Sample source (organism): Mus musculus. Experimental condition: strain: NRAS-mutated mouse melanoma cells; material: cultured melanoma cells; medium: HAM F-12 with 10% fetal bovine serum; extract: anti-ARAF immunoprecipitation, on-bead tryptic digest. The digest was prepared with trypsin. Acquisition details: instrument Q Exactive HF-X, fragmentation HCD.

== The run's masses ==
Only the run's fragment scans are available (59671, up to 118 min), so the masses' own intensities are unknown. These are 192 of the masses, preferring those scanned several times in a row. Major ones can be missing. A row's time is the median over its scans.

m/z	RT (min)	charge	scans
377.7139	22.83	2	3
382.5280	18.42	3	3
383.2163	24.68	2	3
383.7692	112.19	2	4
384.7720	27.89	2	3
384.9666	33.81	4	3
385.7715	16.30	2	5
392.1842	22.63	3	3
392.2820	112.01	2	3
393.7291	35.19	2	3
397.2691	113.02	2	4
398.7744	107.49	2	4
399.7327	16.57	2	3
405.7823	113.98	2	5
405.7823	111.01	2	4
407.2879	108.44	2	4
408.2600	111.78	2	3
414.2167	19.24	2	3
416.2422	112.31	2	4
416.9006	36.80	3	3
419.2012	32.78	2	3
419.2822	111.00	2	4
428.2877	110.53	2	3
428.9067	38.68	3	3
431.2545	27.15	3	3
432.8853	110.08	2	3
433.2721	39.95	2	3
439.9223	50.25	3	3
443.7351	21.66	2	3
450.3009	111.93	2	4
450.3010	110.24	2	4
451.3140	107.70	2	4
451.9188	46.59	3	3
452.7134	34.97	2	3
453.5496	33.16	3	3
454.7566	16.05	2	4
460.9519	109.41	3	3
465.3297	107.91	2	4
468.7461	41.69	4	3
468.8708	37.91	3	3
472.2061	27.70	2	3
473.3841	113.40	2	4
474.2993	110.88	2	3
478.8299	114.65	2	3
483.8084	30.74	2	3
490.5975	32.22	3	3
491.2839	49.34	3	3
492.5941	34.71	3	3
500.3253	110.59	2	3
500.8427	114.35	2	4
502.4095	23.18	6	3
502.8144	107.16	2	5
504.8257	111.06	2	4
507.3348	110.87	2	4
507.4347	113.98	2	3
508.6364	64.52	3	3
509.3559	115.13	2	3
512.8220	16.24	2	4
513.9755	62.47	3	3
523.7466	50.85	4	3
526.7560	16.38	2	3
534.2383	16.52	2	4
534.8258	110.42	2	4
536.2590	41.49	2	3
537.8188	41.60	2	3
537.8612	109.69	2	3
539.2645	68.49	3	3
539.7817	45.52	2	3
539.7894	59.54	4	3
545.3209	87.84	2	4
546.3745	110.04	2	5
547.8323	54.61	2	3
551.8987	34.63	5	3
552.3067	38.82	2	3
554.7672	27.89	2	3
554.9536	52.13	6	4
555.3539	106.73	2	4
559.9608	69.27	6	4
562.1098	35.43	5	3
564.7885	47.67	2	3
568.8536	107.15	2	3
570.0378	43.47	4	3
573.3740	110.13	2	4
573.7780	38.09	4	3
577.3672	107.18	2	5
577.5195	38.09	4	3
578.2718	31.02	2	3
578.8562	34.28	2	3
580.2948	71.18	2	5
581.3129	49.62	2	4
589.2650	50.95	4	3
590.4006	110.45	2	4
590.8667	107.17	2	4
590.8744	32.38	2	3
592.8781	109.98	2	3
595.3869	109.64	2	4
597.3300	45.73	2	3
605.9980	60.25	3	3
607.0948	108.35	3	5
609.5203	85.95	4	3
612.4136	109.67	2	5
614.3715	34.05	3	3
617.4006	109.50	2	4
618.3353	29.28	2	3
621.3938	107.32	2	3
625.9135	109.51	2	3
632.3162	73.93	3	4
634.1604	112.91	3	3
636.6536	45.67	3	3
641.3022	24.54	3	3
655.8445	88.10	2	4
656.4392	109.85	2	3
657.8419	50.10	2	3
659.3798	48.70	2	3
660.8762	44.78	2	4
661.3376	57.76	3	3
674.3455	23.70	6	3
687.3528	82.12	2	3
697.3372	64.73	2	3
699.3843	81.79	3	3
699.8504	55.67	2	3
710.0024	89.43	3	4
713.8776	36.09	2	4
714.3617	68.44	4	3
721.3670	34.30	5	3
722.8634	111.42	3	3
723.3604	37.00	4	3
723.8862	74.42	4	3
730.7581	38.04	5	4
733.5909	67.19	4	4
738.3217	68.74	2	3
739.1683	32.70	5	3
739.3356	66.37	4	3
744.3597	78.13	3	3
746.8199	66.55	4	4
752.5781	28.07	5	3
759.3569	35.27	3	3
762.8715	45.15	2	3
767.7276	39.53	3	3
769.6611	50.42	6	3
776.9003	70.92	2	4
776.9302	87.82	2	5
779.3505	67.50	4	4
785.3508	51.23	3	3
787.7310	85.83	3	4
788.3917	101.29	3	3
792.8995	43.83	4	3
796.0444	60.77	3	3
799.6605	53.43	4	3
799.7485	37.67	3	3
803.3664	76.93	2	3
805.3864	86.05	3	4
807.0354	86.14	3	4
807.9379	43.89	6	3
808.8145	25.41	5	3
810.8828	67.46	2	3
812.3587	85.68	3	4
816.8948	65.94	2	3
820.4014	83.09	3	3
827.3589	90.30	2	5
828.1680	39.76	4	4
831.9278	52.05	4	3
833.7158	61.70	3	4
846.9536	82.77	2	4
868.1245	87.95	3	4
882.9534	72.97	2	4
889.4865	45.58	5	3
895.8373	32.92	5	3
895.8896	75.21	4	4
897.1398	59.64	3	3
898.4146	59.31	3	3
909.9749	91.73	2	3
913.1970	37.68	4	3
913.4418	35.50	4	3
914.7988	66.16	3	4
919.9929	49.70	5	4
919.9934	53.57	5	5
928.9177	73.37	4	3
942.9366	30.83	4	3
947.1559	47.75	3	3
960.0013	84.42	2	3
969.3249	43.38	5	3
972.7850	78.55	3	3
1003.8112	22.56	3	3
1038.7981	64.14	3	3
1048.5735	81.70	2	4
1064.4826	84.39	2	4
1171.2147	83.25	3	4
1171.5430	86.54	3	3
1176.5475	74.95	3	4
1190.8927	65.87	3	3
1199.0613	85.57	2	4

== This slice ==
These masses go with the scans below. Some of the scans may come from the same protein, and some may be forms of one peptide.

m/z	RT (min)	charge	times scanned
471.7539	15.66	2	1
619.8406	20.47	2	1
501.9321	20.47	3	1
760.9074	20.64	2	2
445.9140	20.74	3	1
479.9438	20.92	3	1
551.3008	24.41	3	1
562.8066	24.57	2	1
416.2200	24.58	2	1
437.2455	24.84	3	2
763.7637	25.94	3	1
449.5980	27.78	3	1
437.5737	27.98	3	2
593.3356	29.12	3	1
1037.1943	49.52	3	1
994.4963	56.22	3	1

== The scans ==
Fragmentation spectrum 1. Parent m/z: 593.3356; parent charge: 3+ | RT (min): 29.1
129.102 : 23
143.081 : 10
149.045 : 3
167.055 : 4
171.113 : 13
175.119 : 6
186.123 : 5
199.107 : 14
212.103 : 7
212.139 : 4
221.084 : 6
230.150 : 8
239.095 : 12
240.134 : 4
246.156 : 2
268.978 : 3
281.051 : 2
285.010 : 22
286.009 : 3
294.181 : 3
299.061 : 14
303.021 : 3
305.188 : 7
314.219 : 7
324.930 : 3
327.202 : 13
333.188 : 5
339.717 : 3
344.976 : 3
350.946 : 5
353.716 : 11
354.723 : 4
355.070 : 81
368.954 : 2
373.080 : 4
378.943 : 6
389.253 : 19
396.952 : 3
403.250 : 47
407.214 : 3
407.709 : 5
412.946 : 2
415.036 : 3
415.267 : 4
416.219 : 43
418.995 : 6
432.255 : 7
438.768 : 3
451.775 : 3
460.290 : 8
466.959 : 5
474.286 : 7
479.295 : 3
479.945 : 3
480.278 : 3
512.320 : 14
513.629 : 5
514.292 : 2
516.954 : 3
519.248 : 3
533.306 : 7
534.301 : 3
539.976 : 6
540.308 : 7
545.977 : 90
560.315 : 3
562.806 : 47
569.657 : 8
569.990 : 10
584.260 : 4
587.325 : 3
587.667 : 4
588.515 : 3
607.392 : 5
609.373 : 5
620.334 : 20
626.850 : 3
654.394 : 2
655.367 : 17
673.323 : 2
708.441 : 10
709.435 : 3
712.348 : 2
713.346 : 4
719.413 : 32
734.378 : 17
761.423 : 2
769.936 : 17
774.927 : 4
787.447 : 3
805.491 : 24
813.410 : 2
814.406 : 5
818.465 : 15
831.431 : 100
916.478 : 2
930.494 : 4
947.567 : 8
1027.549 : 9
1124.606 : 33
Peaks accounted for:
831.431  y8+
545.977  y16+++
562.806  y11++
416.219  y8++
1124.606  y11+
719.413  y14++
620.334  y6+
655.367  y13++
734.378  y7+
769.936  y15++
818.465  y16++
199.107  PT internal
512.320  PTKGK internal
171.113  PT-CO internal
327.202  PTK internal
143.081  b2+
569.990  y17+++ isotope
1027.549  y10+
569.657  y17+++
947.567  b10+
230.150  TK internal
432.255  y4+
314.219  KGK internal
533.306  y5+
212.103  PN internal
474.286  b10++
175.119  y1+
333.188  y3+
407.709  y8-NH3++
186.123  KG internal
609.373  PTKGKP internal
513.629  y15+++
814.406  y8-NH3+
415.267  TKGK internal
212.139  a3+
930.494  y9+
240.134  b3+
294.181  PPV internal
407.214  y8-H2O++
626.850  y12++
246.156  y2+
654.394  b7+
761.423  y15-NH3++
Candidate: AAPTKGKPPVPNSTVSAR (0.99)
Protein: Treacle protein (Tcof1, O08784)

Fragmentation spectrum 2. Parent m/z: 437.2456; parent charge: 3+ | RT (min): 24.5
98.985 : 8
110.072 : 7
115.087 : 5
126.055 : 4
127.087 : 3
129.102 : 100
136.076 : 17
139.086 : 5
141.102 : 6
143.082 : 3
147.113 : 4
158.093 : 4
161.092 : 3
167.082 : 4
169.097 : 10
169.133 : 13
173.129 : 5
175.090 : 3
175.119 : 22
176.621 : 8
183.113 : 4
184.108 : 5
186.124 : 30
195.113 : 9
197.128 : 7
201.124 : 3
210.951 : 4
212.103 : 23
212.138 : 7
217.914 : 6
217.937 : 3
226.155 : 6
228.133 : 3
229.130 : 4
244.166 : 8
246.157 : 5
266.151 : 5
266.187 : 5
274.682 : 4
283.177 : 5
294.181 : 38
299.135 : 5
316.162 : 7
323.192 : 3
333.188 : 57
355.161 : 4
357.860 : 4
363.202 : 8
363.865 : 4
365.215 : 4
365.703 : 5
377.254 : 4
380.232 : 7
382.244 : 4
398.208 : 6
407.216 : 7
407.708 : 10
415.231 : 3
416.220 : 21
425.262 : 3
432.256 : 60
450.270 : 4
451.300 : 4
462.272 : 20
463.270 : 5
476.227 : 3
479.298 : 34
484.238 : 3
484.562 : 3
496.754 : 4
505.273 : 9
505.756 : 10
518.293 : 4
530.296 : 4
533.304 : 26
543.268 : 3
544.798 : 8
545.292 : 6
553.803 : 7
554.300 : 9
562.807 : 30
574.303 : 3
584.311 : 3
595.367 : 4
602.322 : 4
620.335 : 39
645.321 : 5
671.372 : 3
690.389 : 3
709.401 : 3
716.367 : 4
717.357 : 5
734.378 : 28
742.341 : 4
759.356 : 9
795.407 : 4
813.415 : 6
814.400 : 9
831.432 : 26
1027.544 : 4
Compared with scan 1, this peptide measures about 468.27 Da lighter. Recurring here: scan 1's y4+, y5+, y6+, y7+, y8+, y8++, y10+ and y11++. Shifted by that mass: that scan's b7+ to 186.124 (b2+ here), b10+ to 479.298 (b5+ here).
Peaks accounted for:
432.256  y4+
333.188  y3+
620.335  y6+
294.181  PPV internal
479.298  b5+
562.807  y11++
186.124  b2+
734.378  y7+
831.432  y8+
533.304  y5+
212.103  PN internal
175.119  y1+
416.220  y8++
462.272  b5-NH3+
169.133  PV-CO internal
407.708  y8-NH3++
169.097  b2-NH3+
814.400  y8-NH3+
505.273  y10-H2O++
554.300  y11-H2O++ isotope
195.113  PP internal
363.202  b4-NH3+
380.232  b4+
197.128  PV internal
407.216  y8-H2O++
553.803  y11-H2O++
316.162  y3-NH3+
813.415  y8-H2O+
226.155  KP internal
173.129  TV-CO internal
246.157  y2+
717.357  y7-NH3+
283.177  b3+
266.151  b3-NH3+
299.135  PNS internal
184.108  PN-CO internal
716.367  y7-H2O+
158.093  y1-NH3+
229.130  y2-NH3+
183.113  TV-H2O internal
1027.544  y10+
451.300  a5+
602.322  y6-H2O+
690.389  b7+
415.231  y4-NH3+
201.124  TV internal
Candidate: GKPPVPNSTVSAR (0.98)
Protein: Treacle protein (Tcof1, O08784)

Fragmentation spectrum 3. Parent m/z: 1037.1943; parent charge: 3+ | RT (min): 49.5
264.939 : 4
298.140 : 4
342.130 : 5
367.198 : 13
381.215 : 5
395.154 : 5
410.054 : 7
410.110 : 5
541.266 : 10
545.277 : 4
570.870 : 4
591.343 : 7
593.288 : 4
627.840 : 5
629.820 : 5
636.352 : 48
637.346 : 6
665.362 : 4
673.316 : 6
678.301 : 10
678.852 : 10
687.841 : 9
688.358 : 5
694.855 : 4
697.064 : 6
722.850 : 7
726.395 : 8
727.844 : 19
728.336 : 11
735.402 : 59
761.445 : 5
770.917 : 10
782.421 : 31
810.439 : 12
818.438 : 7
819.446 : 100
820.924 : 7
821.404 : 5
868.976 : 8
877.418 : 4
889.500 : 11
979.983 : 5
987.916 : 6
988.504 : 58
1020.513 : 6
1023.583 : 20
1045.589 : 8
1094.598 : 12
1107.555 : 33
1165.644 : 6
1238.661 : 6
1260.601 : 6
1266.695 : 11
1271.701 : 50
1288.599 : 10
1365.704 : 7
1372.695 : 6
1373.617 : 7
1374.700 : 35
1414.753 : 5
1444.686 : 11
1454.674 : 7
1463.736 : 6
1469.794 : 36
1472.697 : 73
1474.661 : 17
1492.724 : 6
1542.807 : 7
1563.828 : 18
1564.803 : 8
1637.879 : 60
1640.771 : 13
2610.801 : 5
Peaks accounted for:
819.446  y16++
1472.697  b14+
1637.879  y16+
735.402  y14++
1271.701  y12+
636.352  y12++
1469.794  y14+
1374.700  b14-H3PO4+
1107.555  b11-H3PO4+
727.844  b14-H2O++
367.198  PAPT internal
1640.771  b16+
810.439  y16-H2O++
728.336  b14-NH3++
889.500  y8+
1444.686  a14+
770.917  y15++
678.301  b13-H2O++
726.395  y14-H2O++
1045.589  y10+
868.976  y17++
1542.807  b16-H3PO4+
591.343  y5+
1373.617  b13+
1365.704  y27-H2O++
1454.674  b14-H2O+
1020.513  b10-H3PO4+
381.215  PPVS internal
1414.753  y28-NH3++
761.445  y7+
627.840  y12-NH3++
593.288  PAPTPE internal
Candidate: S[Phospho]PPVSVNRNSSPAVPAPTPEGVQAVNTTKK (0.35); else SPPVSVNRNSS[Phospho]PAVPAPTPEGVQAVNTTKK (0.25); else SPPVS[Phospho]VNRNSSPAVPAPTPEGVQAVNTTKK (0.15); else SPPVSVNRNS[Phospho]SPAVPAPTPEGVQAVNTTKK (0.10)
Too few site-determining ions to place the modification firmly.
Protein: Treacle protein (Tcof1, O08784)

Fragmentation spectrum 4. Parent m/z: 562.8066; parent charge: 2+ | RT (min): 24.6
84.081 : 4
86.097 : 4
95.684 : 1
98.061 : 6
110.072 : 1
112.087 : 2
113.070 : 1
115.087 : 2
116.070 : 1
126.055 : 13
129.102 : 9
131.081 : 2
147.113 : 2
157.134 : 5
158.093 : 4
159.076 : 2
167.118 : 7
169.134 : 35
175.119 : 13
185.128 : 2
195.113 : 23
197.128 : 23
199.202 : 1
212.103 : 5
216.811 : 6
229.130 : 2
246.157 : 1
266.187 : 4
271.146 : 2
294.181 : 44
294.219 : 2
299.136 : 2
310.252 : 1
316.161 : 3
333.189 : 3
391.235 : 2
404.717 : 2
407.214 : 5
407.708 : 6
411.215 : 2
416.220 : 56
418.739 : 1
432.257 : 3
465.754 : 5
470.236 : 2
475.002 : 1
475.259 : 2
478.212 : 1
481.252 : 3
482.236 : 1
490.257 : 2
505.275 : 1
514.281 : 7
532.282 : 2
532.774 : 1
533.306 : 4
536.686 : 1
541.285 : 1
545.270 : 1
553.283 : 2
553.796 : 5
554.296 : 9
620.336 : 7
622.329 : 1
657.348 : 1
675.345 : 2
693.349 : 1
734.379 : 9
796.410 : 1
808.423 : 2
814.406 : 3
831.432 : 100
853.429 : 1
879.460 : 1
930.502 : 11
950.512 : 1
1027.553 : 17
Against scan 2, the neutral mass is about 185.12 Da lighter. Recurring here: scan 2's y3+, y4+, y5+, y6+, y7+, y8+, y8++ and y10+. Shifted by that mass: that scan's b4+ to 195.113 (b2+ here), b5+ to 294.181 (b3+ here), b7+ to 505.275 (b5+ here).
Peaks accounted for:
831.432  y8+
416.220  y8++
294.181  b3+
169.134  PV-CO internal
195.113  b2+
197.128  PV internal
1027.553  y10+
175.119  y1+
930.502  y9+
734.379  y7+
554.296  parent-NH3++
167.118  a2+
620.336  y6+
514.281  y10++
407.708  y8-NH3++
212.103  PN internal
465.754  y9++
407.214  y8-H2O++
553.796  parent-H2O++
158.093  y1-NH3+
266.187  a3+
533.306  y5+
432.257  y4+
333.189  y3+
316.161  y3-NH3+
814.406  y8-NH3+
159.076  SA internal
391.235  b4+
112.087  immonium R-NH3
675.345  b7-H2O+
229.130  y2-NH3+
131.081  SA-CO internal
299.136  PNS internal
879.460  b9+
505.275  b5+
246.157  y2+
Candidate: PPVPNSTVSAR (0.99)
Protein: Treacle protein (Tcof1, O08784)

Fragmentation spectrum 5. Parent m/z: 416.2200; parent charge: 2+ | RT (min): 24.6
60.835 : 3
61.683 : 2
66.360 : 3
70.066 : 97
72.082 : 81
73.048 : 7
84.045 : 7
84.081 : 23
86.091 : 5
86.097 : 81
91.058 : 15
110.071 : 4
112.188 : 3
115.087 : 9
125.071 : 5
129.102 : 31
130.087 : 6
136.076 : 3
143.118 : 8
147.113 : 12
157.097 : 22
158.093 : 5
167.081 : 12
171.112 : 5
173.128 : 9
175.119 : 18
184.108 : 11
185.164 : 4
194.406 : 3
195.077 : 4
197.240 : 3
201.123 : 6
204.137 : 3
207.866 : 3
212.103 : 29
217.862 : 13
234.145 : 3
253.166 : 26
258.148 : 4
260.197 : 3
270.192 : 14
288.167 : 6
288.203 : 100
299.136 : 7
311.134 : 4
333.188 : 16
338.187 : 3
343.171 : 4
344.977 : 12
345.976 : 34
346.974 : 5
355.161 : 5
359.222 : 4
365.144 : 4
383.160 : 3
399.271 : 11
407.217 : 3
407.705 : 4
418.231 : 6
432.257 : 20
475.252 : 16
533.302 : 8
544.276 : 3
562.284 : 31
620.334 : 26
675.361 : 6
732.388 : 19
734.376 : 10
Against scan 4, the neutral mass is about 293.17 Da lighter. The peaks in common include scan 4's y1+, y3+, y4+, y5+, y6+ and y7+. Shifted by that mass: scan 4's b5+ to 212.103 (b2+ here).
Peaks accounted for:
70.066  immonium P
72.082  immonium V
212.103  b2+
620.334  y6+
432.257  y4+
175.119  y1+
333.188  y3+
184.108  a2+
734.376  y7+
533.302  y5+
299.136  b3+
158.093  y1-NH3+
195.077  b2-NH3+
407.705  parent-NH3++
258.148  y5-H2O++
383.160  b4-NH3+
407.217  parent-H2O++
Candidate: PNSTVSAR (0.99)
Protein: Treacle protein (Tcof1, O08784)

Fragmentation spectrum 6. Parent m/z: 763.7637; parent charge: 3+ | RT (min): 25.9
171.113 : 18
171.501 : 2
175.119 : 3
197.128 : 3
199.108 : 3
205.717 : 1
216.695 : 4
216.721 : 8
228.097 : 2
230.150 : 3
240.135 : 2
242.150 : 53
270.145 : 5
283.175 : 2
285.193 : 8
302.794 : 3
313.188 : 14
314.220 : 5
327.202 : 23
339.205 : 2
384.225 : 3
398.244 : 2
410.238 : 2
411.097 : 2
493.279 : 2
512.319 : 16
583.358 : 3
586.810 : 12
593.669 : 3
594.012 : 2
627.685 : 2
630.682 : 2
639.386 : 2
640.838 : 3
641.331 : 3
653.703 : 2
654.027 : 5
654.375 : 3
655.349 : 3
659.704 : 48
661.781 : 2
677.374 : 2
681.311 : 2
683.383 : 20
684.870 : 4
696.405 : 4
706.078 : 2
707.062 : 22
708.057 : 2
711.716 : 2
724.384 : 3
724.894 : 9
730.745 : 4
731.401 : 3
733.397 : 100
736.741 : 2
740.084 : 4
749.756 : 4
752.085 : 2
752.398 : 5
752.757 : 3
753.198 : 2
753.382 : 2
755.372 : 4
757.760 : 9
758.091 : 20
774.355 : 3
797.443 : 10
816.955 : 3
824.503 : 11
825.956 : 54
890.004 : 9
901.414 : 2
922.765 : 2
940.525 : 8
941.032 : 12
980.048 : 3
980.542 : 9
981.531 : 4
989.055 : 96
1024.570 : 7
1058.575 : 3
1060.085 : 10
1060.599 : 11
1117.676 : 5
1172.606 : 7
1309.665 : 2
Peaks accounted for:
733.397  y14++
989.055  y19++
825.956  y16++
242.150  b3+
327.202  PTK internal
707.062  y21+++
758.091  parent-NH3+++
683.383  y20+++
171.113  b2+
512.319  PTKGK internal
313.188  b4+
586.810  y11++
941.032  y18++ isotope
824.503  b9+
1060.085  y21++
797.443  y15++
980.542  y19-NH3++
757.760  parent-H2O+++
890.004  y17++
940.525  y18++
285.193  a4+
1024.570  y20++
1172.606  y11+
314.220  KGK internal
1117.676  b12+
270.145  APT internal
740.084  y22+++
684.870  y13++
696.405  b8+
197.128  PV internal
230.150  TK internal
980.048  y19-H2O++
816.955  y16-H2O++
724.384  y14-H2O++
384.225  PTKG internal
199.108  PT internal
175.119  y1+
240.135  AAP internal
639.386  b7+
283.175  GKP internal
339.205  VAAP internal
493.279  b6-H2O+
410.238  b5+
Candidate: AVAAPTKGKPPVPNSTVSARGQR (0.99)
Protein: Treacle protein (Tcof1, O08784)

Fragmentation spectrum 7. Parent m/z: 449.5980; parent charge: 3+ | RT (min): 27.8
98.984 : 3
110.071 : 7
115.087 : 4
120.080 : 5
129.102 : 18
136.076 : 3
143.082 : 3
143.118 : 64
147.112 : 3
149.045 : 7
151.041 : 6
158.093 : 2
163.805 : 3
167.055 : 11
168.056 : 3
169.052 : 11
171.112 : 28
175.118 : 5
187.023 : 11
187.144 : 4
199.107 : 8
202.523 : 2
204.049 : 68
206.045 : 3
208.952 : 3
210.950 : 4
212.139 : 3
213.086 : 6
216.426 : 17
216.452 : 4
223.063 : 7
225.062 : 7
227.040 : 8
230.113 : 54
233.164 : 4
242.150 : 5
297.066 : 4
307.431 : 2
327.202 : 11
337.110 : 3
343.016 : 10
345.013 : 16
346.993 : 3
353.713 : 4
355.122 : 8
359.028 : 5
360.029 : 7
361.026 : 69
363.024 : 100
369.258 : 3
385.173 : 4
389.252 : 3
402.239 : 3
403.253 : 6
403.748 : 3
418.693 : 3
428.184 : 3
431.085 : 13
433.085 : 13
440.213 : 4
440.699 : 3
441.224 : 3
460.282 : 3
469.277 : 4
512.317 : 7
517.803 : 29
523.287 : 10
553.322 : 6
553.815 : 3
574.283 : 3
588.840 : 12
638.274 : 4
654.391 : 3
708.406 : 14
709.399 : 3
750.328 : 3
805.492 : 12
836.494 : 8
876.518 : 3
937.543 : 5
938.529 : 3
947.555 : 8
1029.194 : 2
Relative to scan 6, the neutral mass is about 942.50 Da lighter. Recurring here: scan 6's b2+ and b3+. Moved by the same mass, divided by the ion's charge: that scan's y11+ to 230.113 (y2+ here), y18++ to 469.277 (y9++ here), y19++ to 517.803 (y10++ here), y20++ to 553.322 (y11++ here), y21++ to 588.840 (y12++ here).
Peaks accounted for:
143.118  a2+
230.113  y2+
517.803  y10++
171.112  b2+
708.406  y7+
588.840  y12++
327.202  PTK internal
523.287  y5+
836.494  y8+
512.317  PTKGK internal
213.086  y2-NH3+
553.322  y11++
937.543  y9+
242.150  b3+
469.277  y9++
403.748  b9-H2O++
Candidate: AVAAPTKGKPPVPN (0.99)
Protein: Treacle protein (Tcof1, O08784)

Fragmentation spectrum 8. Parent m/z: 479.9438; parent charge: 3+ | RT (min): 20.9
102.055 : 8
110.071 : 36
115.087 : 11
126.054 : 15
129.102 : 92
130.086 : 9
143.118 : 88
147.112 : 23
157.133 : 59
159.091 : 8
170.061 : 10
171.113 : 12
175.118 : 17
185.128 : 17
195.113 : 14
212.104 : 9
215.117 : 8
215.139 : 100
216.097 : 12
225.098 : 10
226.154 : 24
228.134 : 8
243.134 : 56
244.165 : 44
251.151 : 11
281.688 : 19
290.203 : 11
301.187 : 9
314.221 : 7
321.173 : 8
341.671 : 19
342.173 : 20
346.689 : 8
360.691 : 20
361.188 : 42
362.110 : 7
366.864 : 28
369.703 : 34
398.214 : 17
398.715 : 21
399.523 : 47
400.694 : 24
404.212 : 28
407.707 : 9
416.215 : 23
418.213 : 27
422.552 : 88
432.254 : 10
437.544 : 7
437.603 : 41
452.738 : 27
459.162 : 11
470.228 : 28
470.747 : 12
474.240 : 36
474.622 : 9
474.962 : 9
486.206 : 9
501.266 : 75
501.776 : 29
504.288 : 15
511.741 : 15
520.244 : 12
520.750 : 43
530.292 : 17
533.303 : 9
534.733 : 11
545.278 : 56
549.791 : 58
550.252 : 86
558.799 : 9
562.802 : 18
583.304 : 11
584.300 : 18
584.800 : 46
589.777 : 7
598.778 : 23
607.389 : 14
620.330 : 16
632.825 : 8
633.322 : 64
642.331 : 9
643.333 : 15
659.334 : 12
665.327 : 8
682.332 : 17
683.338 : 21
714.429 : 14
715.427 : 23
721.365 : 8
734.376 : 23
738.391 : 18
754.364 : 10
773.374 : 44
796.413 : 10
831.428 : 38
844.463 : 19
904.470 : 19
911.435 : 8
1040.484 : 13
Relative to scan 2, this peptide measures about 128.09 Da heavier. Recurring here: scan 2's y1+, y4+, y5+, y6+, y7+, y8+, y8++ and y11++. Moved by the same mass: that scan's b2+ to 314.221 (b3+ here), b5+ to 607.389 (b6+ here).
Peaks accounted for:
831.428  y8+
734.376  y7+
416.215  y8++
562.802  y11++
175.118  y1+
620.330  y6+
607.389  b6+
432.254  y4+
407.707  y8-NH3++
533.303  y5+
314.221  b3+
Candidate: KGKPPVPNSTVSAR (0.90)
Protein: Treacle protein (Tcof1, O08784)

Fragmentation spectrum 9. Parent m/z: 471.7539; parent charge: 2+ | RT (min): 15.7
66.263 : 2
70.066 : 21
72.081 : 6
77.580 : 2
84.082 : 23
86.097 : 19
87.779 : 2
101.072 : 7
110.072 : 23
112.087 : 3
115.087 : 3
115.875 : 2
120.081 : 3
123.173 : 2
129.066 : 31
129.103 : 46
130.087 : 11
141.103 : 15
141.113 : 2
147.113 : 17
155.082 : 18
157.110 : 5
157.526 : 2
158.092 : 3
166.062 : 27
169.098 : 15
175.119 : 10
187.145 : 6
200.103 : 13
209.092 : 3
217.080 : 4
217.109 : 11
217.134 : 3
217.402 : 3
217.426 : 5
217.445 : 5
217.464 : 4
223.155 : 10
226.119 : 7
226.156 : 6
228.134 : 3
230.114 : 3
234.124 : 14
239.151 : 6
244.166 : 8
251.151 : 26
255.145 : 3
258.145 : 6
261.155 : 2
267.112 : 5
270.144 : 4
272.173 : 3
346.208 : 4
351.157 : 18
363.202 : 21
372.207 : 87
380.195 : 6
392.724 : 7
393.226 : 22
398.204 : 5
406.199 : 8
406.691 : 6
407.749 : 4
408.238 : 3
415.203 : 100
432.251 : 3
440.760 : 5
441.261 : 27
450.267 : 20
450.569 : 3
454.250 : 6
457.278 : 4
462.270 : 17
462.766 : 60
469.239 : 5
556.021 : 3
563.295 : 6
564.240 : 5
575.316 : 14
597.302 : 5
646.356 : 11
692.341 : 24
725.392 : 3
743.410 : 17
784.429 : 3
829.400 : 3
Peaks accounted for:
372.207  y7++
129.103  y1-H2O+
129.066  b2+
84.082  immonium K-NH3
363.202  y7-H2O++
70.066  immonium P
743.410  y7+
147.113  y1+
575.316  y5+
200.103  b3+
646.356  y6+
130.087  y1-NH3+
101.072  a2+
226.119  GAP internal
258.145  y2-NH3+
597.302  b7+
469.239  b6+
398.204  PATQ internal
346.208  y3+
270.144  PAT internal
725.392  y7-H2O+
Candidate: AGAPATQAQK (0.99)
Protein: Treacle protein (Tcof1, O08784)

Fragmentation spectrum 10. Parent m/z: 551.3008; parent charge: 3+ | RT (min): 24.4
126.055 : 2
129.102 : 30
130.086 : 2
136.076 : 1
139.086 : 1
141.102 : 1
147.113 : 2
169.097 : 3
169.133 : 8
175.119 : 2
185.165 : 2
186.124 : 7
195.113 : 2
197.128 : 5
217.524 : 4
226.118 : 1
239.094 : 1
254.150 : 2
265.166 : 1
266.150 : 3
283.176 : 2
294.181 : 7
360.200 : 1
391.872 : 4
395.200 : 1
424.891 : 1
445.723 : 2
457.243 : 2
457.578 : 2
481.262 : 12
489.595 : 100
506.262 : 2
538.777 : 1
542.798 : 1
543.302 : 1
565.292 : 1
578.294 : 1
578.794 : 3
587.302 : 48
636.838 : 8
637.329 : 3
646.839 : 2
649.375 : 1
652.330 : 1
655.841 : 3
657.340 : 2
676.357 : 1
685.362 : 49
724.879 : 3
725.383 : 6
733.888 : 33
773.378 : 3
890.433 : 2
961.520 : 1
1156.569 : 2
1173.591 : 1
Against scan 2, the neutral mass is about 342.17 Da heavier. The peaks in common include scan 2's b2+, b3+ and y1+. Shifted by that mass, divided by the ion's charge: that scan's y8+ to 1173.591 (y11+ here), y8++ to 587.302 (y11++ here), y11++ to 733.888 (y14++ here).
Peaks accounted for:
489.595  y14+++
685.362  y13++
587.302  y11++
733.888  y14++
481.262  y9++
169.133  PV-CO internal
636.838  y12++
186.124  b2+
294.181  PPV internal
725.383  y14-NH3++
197.128  PV internal
266.150  b3-NH3+
578.794  y11-NH3++
724.879  y14-H2O++
169.097  b2-NH3+
283.176  b3+
506.262  PPVPN[Deamidated] internal
457.578  y13+++ isotope
195.113  PP internal
657.340  y6-NH3+
175.119  y1+
1156.569  y11-NH3+
457.243  y13+++
1173.591  y11+
538.777  y10++
265.166  b3-H2O+
961.520  y9+
676.357  y13-H2O++
578.294  y11-H2O++
360.200  y3+
Candidate: GKPPVPN[Deamidated]STVSARGQR (0.99)
Protein: Treacle protein (Tcof1, O08784)

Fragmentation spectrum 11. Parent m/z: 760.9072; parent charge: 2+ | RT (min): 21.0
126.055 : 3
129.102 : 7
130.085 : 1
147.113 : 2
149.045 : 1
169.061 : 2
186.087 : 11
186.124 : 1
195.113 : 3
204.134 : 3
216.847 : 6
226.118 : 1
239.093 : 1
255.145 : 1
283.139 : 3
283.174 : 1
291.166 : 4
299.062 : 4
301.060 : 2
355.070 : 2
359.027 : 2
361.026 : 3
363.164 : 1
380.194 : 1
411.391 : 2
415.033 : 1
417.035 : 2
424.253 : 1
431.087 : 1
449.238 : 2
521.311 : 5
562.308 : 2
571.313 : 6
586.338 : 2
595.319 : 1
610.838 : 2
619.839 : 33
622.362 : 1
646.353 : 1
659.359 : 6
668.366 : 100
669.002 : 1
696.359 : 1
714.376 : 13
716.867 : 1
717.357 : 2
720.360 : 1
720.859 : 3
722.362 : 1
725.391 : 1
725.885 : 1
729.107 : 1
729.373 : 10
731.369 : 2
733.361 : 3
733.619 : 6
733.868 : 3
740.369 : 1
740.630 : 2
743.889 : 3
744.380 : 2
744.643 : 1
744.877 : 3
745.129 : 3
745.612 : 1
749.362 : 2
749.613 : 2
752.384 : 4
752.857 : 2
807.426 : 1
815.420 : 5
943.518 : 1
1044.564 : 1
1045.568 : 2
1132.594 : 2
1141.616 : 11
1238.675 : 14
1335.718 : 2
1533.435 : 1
Peaks accounted for:
668.366  y14++
619.839  y13++
1238.675  y13+
714.376  y8+
1141.616  y12+
186.087  b2+
129.102  y1-H2O+
571.313  y12++
659.359  y14-H2O++
815.420  y9+
521.311  PPPTK internal
291.166  y3+
752.384  parent-NH3++
204.134  y2+
283.139  b3+
195.113  PP internal
147.113  y1+
449.238  y5+
169.061  b2-NH3+
1335.718  y14+
610.838  y13-H2O++
562.308  y12-H2O++
807.426  b8+
696.359  y8-H2O+
725.391  y15++
380.194  b4+
716.867  y15-NH3++
255.145  a3+
943.518  y10+
130.085  y1-NH3+
363.164  b4-NH3+
424.253  PPTK internal
1044.564  y11+
186.124  y2-H2O+
Candidate: ANPPPTKTPPASASGK (0.99)
Protein: Treacle protein (Tcof1, O08784)

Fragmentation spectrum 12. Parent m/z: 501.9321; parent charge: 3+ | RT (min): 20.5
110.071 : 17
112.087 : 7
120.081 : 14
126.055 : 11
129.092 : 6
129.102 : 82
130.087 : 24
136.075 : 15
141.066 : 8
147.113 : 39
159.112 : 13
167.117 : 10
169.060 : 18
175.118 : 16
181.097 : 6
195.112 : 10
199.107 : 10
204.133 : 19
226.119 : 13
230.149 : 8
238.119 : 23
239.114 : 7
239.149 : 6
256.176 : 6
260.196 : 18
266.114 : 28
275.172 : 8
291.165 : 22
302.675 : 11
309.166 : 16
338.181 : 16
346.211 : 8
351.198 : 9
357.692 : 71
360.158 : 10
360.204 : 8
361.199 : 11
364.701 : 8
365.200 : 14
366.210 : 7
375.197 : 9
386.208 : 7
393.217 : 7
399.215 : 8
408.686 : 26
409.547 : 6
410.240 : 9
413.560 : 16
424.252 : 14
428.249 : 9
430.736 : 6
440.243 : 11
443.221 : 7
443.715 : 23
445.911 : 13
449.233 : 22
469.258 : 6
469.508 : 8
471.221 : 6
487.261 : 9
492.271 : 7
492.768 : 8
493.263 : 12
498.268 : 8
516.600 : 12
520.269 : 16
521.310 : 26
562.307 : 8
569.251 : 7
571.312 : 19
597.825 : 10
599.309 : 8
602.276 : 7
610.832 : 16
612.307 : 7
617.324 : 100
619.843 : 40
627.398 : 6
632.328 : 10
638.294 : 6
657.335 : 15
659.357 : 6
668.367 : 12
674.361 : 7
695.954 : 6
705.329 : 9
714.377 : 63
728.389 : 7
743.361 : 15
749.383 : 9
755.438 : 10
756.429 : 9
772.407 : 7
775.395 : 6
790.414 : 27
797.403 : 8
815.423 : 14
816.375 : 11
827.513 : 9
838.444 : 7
Against scan 11, this peptide measures about 17.03 Da lighter. Recurring here: that scan's y2+, y3+, y5+, y8+, y9+, y12++, y13++ and y14++. Moved by the same mass: scan 11's b2+ to 169.060, b3+ to 266.114, b8+ to 790.414.
Peaks accounted for:
617.324  y7+
129.102  y1-H2O+
357.692  y8++
714.377  y8+
619.843  y13++
147.113  y1+
266.114  b3+
790.414  b8+
521.310  PPPTK internal
130.087  y1-NH3+
238.119  a3+
291.165  y3+
449.233  y5+
204.133  y2+
571.312  y12++
169.060  b2+
520.269  y6+
610.832  y13-H2O++
309.166  y7++
413.560  y13+++
815.423  y9+
424.252  PPTK internal
445.911  y14+++
668.367  y14++
167.117  PP-CO internal
199.107  PT internal
195.112  PP internal
428.249  PTKT internal
141.066  a2+
599.309  y7-H2O+
230.149  TK internal
492.768  b10++
562.307  y12-H2O++
797.403  y9-H2O+
399.215  y9-H2O++
772.407  b8-H2O+
471.221  PASASG internal
181.097  PT-H2O internal
659.357  y14-H2O++
Candidate: AN[Ammonia-loss]PPPTKTPPASASGK (0.75)
Protein: Treacle protein (Tcof1, O08784), if the peptide is right

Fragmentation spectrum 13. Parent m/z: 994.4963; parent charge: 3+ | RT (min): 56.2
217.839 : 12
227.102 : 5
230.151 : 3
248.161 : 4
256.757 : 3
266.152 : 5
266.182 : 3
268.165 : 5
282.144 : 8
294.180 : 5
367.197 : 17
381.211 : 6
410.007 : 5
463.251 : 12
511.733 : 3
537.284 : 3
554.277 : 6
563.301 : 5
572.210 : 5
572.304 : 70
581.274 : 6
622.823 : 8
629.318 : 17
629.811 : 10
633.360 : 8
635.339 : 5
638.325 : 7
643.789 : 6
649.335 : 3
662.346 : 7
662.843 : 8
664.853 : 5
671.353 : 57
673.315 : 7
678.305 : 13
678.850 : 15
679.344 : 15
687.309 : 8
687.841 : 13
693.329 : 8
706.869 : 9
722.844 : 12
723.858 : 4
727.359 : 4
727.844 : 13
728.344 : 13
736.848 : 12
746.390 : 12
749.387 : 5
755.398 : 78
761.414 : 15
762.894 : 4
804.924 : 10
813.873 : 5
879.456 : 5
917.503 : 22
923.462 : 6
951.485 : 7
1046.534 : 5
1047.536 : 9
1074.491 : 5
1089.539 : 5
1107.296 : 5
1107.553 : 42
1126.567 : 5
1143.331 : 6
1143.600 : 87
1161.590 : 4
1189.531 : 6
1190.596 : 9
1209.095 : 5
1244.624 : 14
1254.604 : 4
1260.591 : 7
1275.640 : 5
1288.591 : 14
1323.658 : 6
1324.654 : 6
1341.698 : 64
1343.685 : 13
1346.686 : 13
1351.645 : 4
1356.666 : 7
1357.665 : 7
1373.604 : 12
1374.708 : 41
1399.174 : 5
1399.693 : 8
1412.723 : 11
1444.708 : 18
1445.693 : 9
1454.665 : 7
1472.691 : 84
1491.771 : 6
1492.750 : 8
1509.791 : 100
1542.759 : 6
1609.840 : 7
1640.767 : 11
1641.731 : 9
Peaks accounted for:
1509.791  y15+
1143.600  y11+
1472.691  b14+
755.398  y15++
572.304  y11++
1341.698  y13+
671.353  y13++
1107.553  b11-H3PO4+
1374.708  b14-H3PO4+
917.503  y9+
367.197  PAPT internal
761.414  y7+
1244.624  y12+
728.344  b14-NH3++
727.844  b14-H2O++
678.305  b13-H2O++
736.848  b14++
1373.604  b13+
746.390  y15-H2O++
463.251  y4+
1640.767  b16+
1412.723  y14+
804.924  y16++
706.869  y14++
662.843  y13-NH3++
622.823  y12++
633.360  y6+
687.309  b13++
1492.750  y15-NH3+
282.144  b3+
662.346  y13-H2O++
1454.665  b14-H2O+
638.325  b13-H3PO4++
951.485  b9+
1324.654  y13-NH3+
554.277  b11-H3PO4++
381.211  b4+
1491.771  y15-H2O+
1046.534  y10+
227.102  PE internal
1126.567  y11-NH3+
1399.174  y27++
1275.640  b13-H3PO4+
268.165  PAV internal
294.180  PPV internal
563.301  y11-H2O++
248.161  y2+
1161.590  b24-H3PO4++
230.151  y2-H2O+
Candidate: SPPVSVNRNSS[Phospho]PAVPAPTPEGVQAVNTTK (0.45); else SPPVSVNRNS[Phospho]SPAVPAPTPEGVQAVNTTK (0.30); else SPPVS[Phospho]VNRNSSPAVPAPTPEGVQAVNTTK (0.15); else S[Phospho]PPVSVNRNSSPAVPAPTPEGVQAVNTTK (0.05)
Too few site-determining ions to place the modification firmly.
Protein: Treacle protein (Tcof1, O08784)

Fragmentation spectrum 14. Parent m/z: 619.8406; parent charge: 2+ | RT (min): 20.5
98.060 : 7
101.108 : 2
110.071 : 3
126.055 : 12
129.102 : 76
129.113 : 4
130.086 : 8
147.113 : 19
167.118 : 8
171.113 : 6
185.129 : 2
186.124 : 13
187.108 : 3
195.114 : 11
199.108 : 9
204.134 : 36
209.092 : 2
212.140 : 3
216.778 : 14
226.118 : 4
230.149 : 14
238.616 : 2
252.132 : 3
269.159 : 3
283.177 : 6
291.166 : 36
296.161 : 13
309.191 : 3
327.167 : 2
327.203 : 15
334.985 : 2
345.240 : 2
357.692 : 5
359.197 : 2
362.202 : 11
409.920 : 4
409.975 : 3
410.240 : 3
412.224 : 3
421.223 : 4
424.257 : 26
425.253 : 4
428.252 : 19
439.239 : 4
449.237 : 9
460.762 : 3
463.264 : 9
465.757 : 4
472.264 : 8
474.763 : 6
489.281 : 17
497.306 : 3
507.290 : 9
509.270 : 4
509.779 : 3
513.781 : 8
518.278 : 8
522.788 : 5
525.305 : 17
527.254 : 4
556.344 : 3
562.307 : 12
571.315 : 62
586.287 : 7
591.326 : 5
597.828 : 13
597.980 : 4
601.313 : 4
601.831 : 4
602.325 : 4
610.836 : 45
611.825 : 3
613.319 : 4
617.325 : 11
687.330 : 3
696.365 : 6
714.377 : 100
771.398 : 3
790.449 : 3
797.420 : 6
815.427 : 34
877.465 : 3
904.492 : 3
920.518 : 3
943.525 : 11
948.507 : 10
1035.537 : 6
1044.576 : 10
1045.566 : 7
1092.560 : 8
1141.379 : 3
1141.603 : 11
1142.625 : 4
Relative to scan 11, this peptide measures about 282.13 Da lighter. Recurring here: that scan's y3+, y5+, y8+, y9+, y10+, y11+, y12+ and y12++. Moved by the same mass: that scan's b8+ to 525.305 (b5+ here).
Peaks accounted for:
714.377  y8+
129.102  y1-H2O+
571.315  y12++
610.836  parent-H2O++
291.166  y3+
204.134  y2+
815.427  y9+
424.257  b4+
428.252  PTKT internal
147.113  y1+
525.305  b5+
327.203  PTK internal
230.149  TK internal
296.161  b3+
186.124  y2-H2O+
562.307  y12-H2O++
195.114  b2+
943.525  y10+
1141.603  y12+
617.325  y7+
362.202  y4+
1044.576  y11+
948.507  b10+
507.290  b5-H2O+
199.108  PT internal
449.237  y5+
463.264  y10-H2O++
130.086  y1-NH3+
472.264  y10++
167.118  a2+
518.278  b11++
1092.560  b12+
513.781  y11-H2O++
696.365  y8-H2O+
171.113  PT-CO internal
474.763  b10++
1035.537  b11+
797.420  y9-H2O+
522.788  y11++
357.692  y8++
465.757  b10-H2O++
509.270  b11-H2O++
439.239  b9++
790.449  b8+
187.108  y2-NH3+
877.465  b9+
497.306  a5+
309.191  PTK-H2O internal
212.140  TK-H2O internal
920.518  a10+
327.167  PASA internal
101.108  immonium K
Candidate: PPTKTPPASASGK (0.99)
Protein: Treacle protein (Tcof1, O08784)

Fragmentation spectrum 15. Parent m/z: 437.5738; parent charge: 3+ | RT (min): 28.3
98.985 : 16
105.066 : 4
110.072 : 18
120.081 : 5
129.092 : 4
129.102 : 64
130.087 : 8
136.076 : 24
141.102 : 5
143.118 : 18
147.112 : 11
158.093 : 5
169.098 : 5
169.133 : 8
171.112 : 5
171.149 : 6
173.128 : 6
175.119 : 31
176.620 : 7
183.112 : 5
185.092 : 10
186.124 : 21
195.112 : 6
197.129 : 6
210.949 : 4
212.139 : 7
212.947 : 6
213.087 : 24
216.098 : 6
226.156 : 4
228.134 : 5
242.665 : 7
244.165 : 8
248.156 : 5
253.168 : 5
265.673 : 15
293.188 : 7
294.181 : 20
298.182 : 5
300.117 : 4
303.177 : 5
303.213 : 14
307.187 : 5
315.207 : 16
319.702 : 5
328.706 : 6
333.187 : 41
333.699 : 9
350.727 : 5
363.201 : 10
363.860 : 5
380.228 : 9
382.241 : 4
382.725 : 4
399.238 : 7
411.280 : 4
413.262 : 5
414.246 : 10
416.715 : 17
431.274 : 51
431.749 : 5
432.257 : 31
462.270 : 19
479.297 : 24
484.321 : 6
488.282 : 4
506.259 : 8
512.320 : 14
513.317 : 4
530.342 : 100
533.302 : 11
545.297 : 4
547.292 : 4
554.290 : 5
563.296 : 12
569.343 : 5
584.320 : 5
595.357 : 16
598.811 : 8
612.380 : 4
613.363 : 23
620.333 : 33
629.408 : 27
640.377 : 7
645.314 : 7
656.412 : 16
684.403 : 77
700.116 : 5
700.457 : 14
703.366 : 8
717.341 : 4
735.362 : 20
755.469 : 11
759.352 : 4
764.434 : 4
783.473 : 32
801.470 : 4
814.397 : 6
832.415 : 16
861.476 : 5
Relative to scan 2, this peptide measures about 0.98 Da heavier. Shared peaks include that scan's b2+, b4+, b5+, y1+, y3+, y4+, y5+ and y6+. Moved by the same mass, divided by the ion's charge: that scan's y7+ to 735.362, y8+ to 832.415, y8++ to 416.715, y11++ to 563.296.
Peaks accounted for:
333.187  y3+
620.333  y6+
175.119  y1+
432.257  y4+
479.297  b5+
186.124  b2+
735.362  y7+
294.181  PPV internal
462.270  b5-NH3+
416.715  y8++
832.415  y8+
563.296  y11++
533.302  y5+
414.246  y4-H2O+
363.201  b4-NH3+
380.228  b4+
506.259  y10-NH3++
814.397  y8-H2O+
169.098  b2-NH3+
554.290  y11-H2O++
158.093  y1-NH3+
300.117  PN[Deamidated]S internal
Candidate: GKPPVPN[Deamidated]STVSAR (0.99)
Protein: Treacle protein (Tcof1, O08784)

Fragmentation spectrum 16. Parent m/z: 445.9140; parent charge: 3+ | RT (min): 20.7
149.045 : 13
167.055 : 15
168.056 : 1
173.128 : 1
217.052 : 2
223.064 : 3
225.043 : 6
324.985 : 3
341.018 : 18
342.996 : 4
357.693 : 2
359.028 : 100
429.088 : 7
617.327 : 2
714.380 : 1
Relative to scan 14, the neutral mass is about 97.05 Da heavier. Recurring here: scan 14's y7+, y8+ and y8++.
Peaks accounted for:
357.693  y8++
617.327  y7+
714.380  y8+
Candidate: PPPTKTPPASASGK (0.60)
Protein: Treacle protein (Tcof1, O08784), if the peptide is right

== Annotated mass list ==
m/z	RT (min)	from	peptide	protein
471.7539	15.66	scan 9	AGAPATQAQK	Tcof1
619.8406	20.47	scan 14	PPTKTPPASASGK	Tcof1
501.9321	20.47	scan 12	AN[Ammonia-loss]PPPTKTPPASASGK (uncertain)	Tcof1, if the peptide is right
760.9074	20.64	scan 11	ANPPPTKTPPASASGK	Tcof1
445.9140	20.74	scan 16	PPPTKTPPASASGK (uncertain)	Tcof1, if the peptide is right
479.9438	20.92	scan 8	KGKPPVPNSTVSAR	Tcof1
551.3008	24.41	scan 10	GKPPVPN[Deamidated]STVSARGQR	Tcof1
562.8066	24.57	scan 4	PPVPNSTVSAR	Tcof1
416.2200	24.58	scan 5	PNSTVSAR	Tcof1
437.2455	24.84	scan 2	GKPPVPNSTVSAR	Tcof1
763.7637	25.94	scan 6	AVAAPTKGKPPVPNSTVSARGQR	Tcof1
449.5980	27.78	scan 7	AVAAPTKGKPPVPN	Tcof1
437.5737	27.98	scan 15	GKPPVPN[Deamidated]STVSAR	Tcof1
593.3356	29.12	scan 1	AAPTKGKPPVPNSTVSAR	Tcof1
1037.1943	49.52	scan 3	S[Phospho]PPVSVNRNSSPAVPAPTPEGVQAVNTTKK (site uncertain)	Tcof1
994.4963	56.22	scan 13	SPPVSVNRNSS[Phospho]PAVPAPTPEGVQAVNTTK (site uncertain)	Tcof1

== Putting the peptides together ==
- Scans 1, 2, 3, 4, 5, 6, 7, 8, 9, 10, 11, 13, 14 and 15: 13 peptides of Treacle protein (Tcof1, O08784). These scans cover residues 692-730, 738-747 and 843-872 of its 1320 residues. Scans 12 and 16 may belong here too.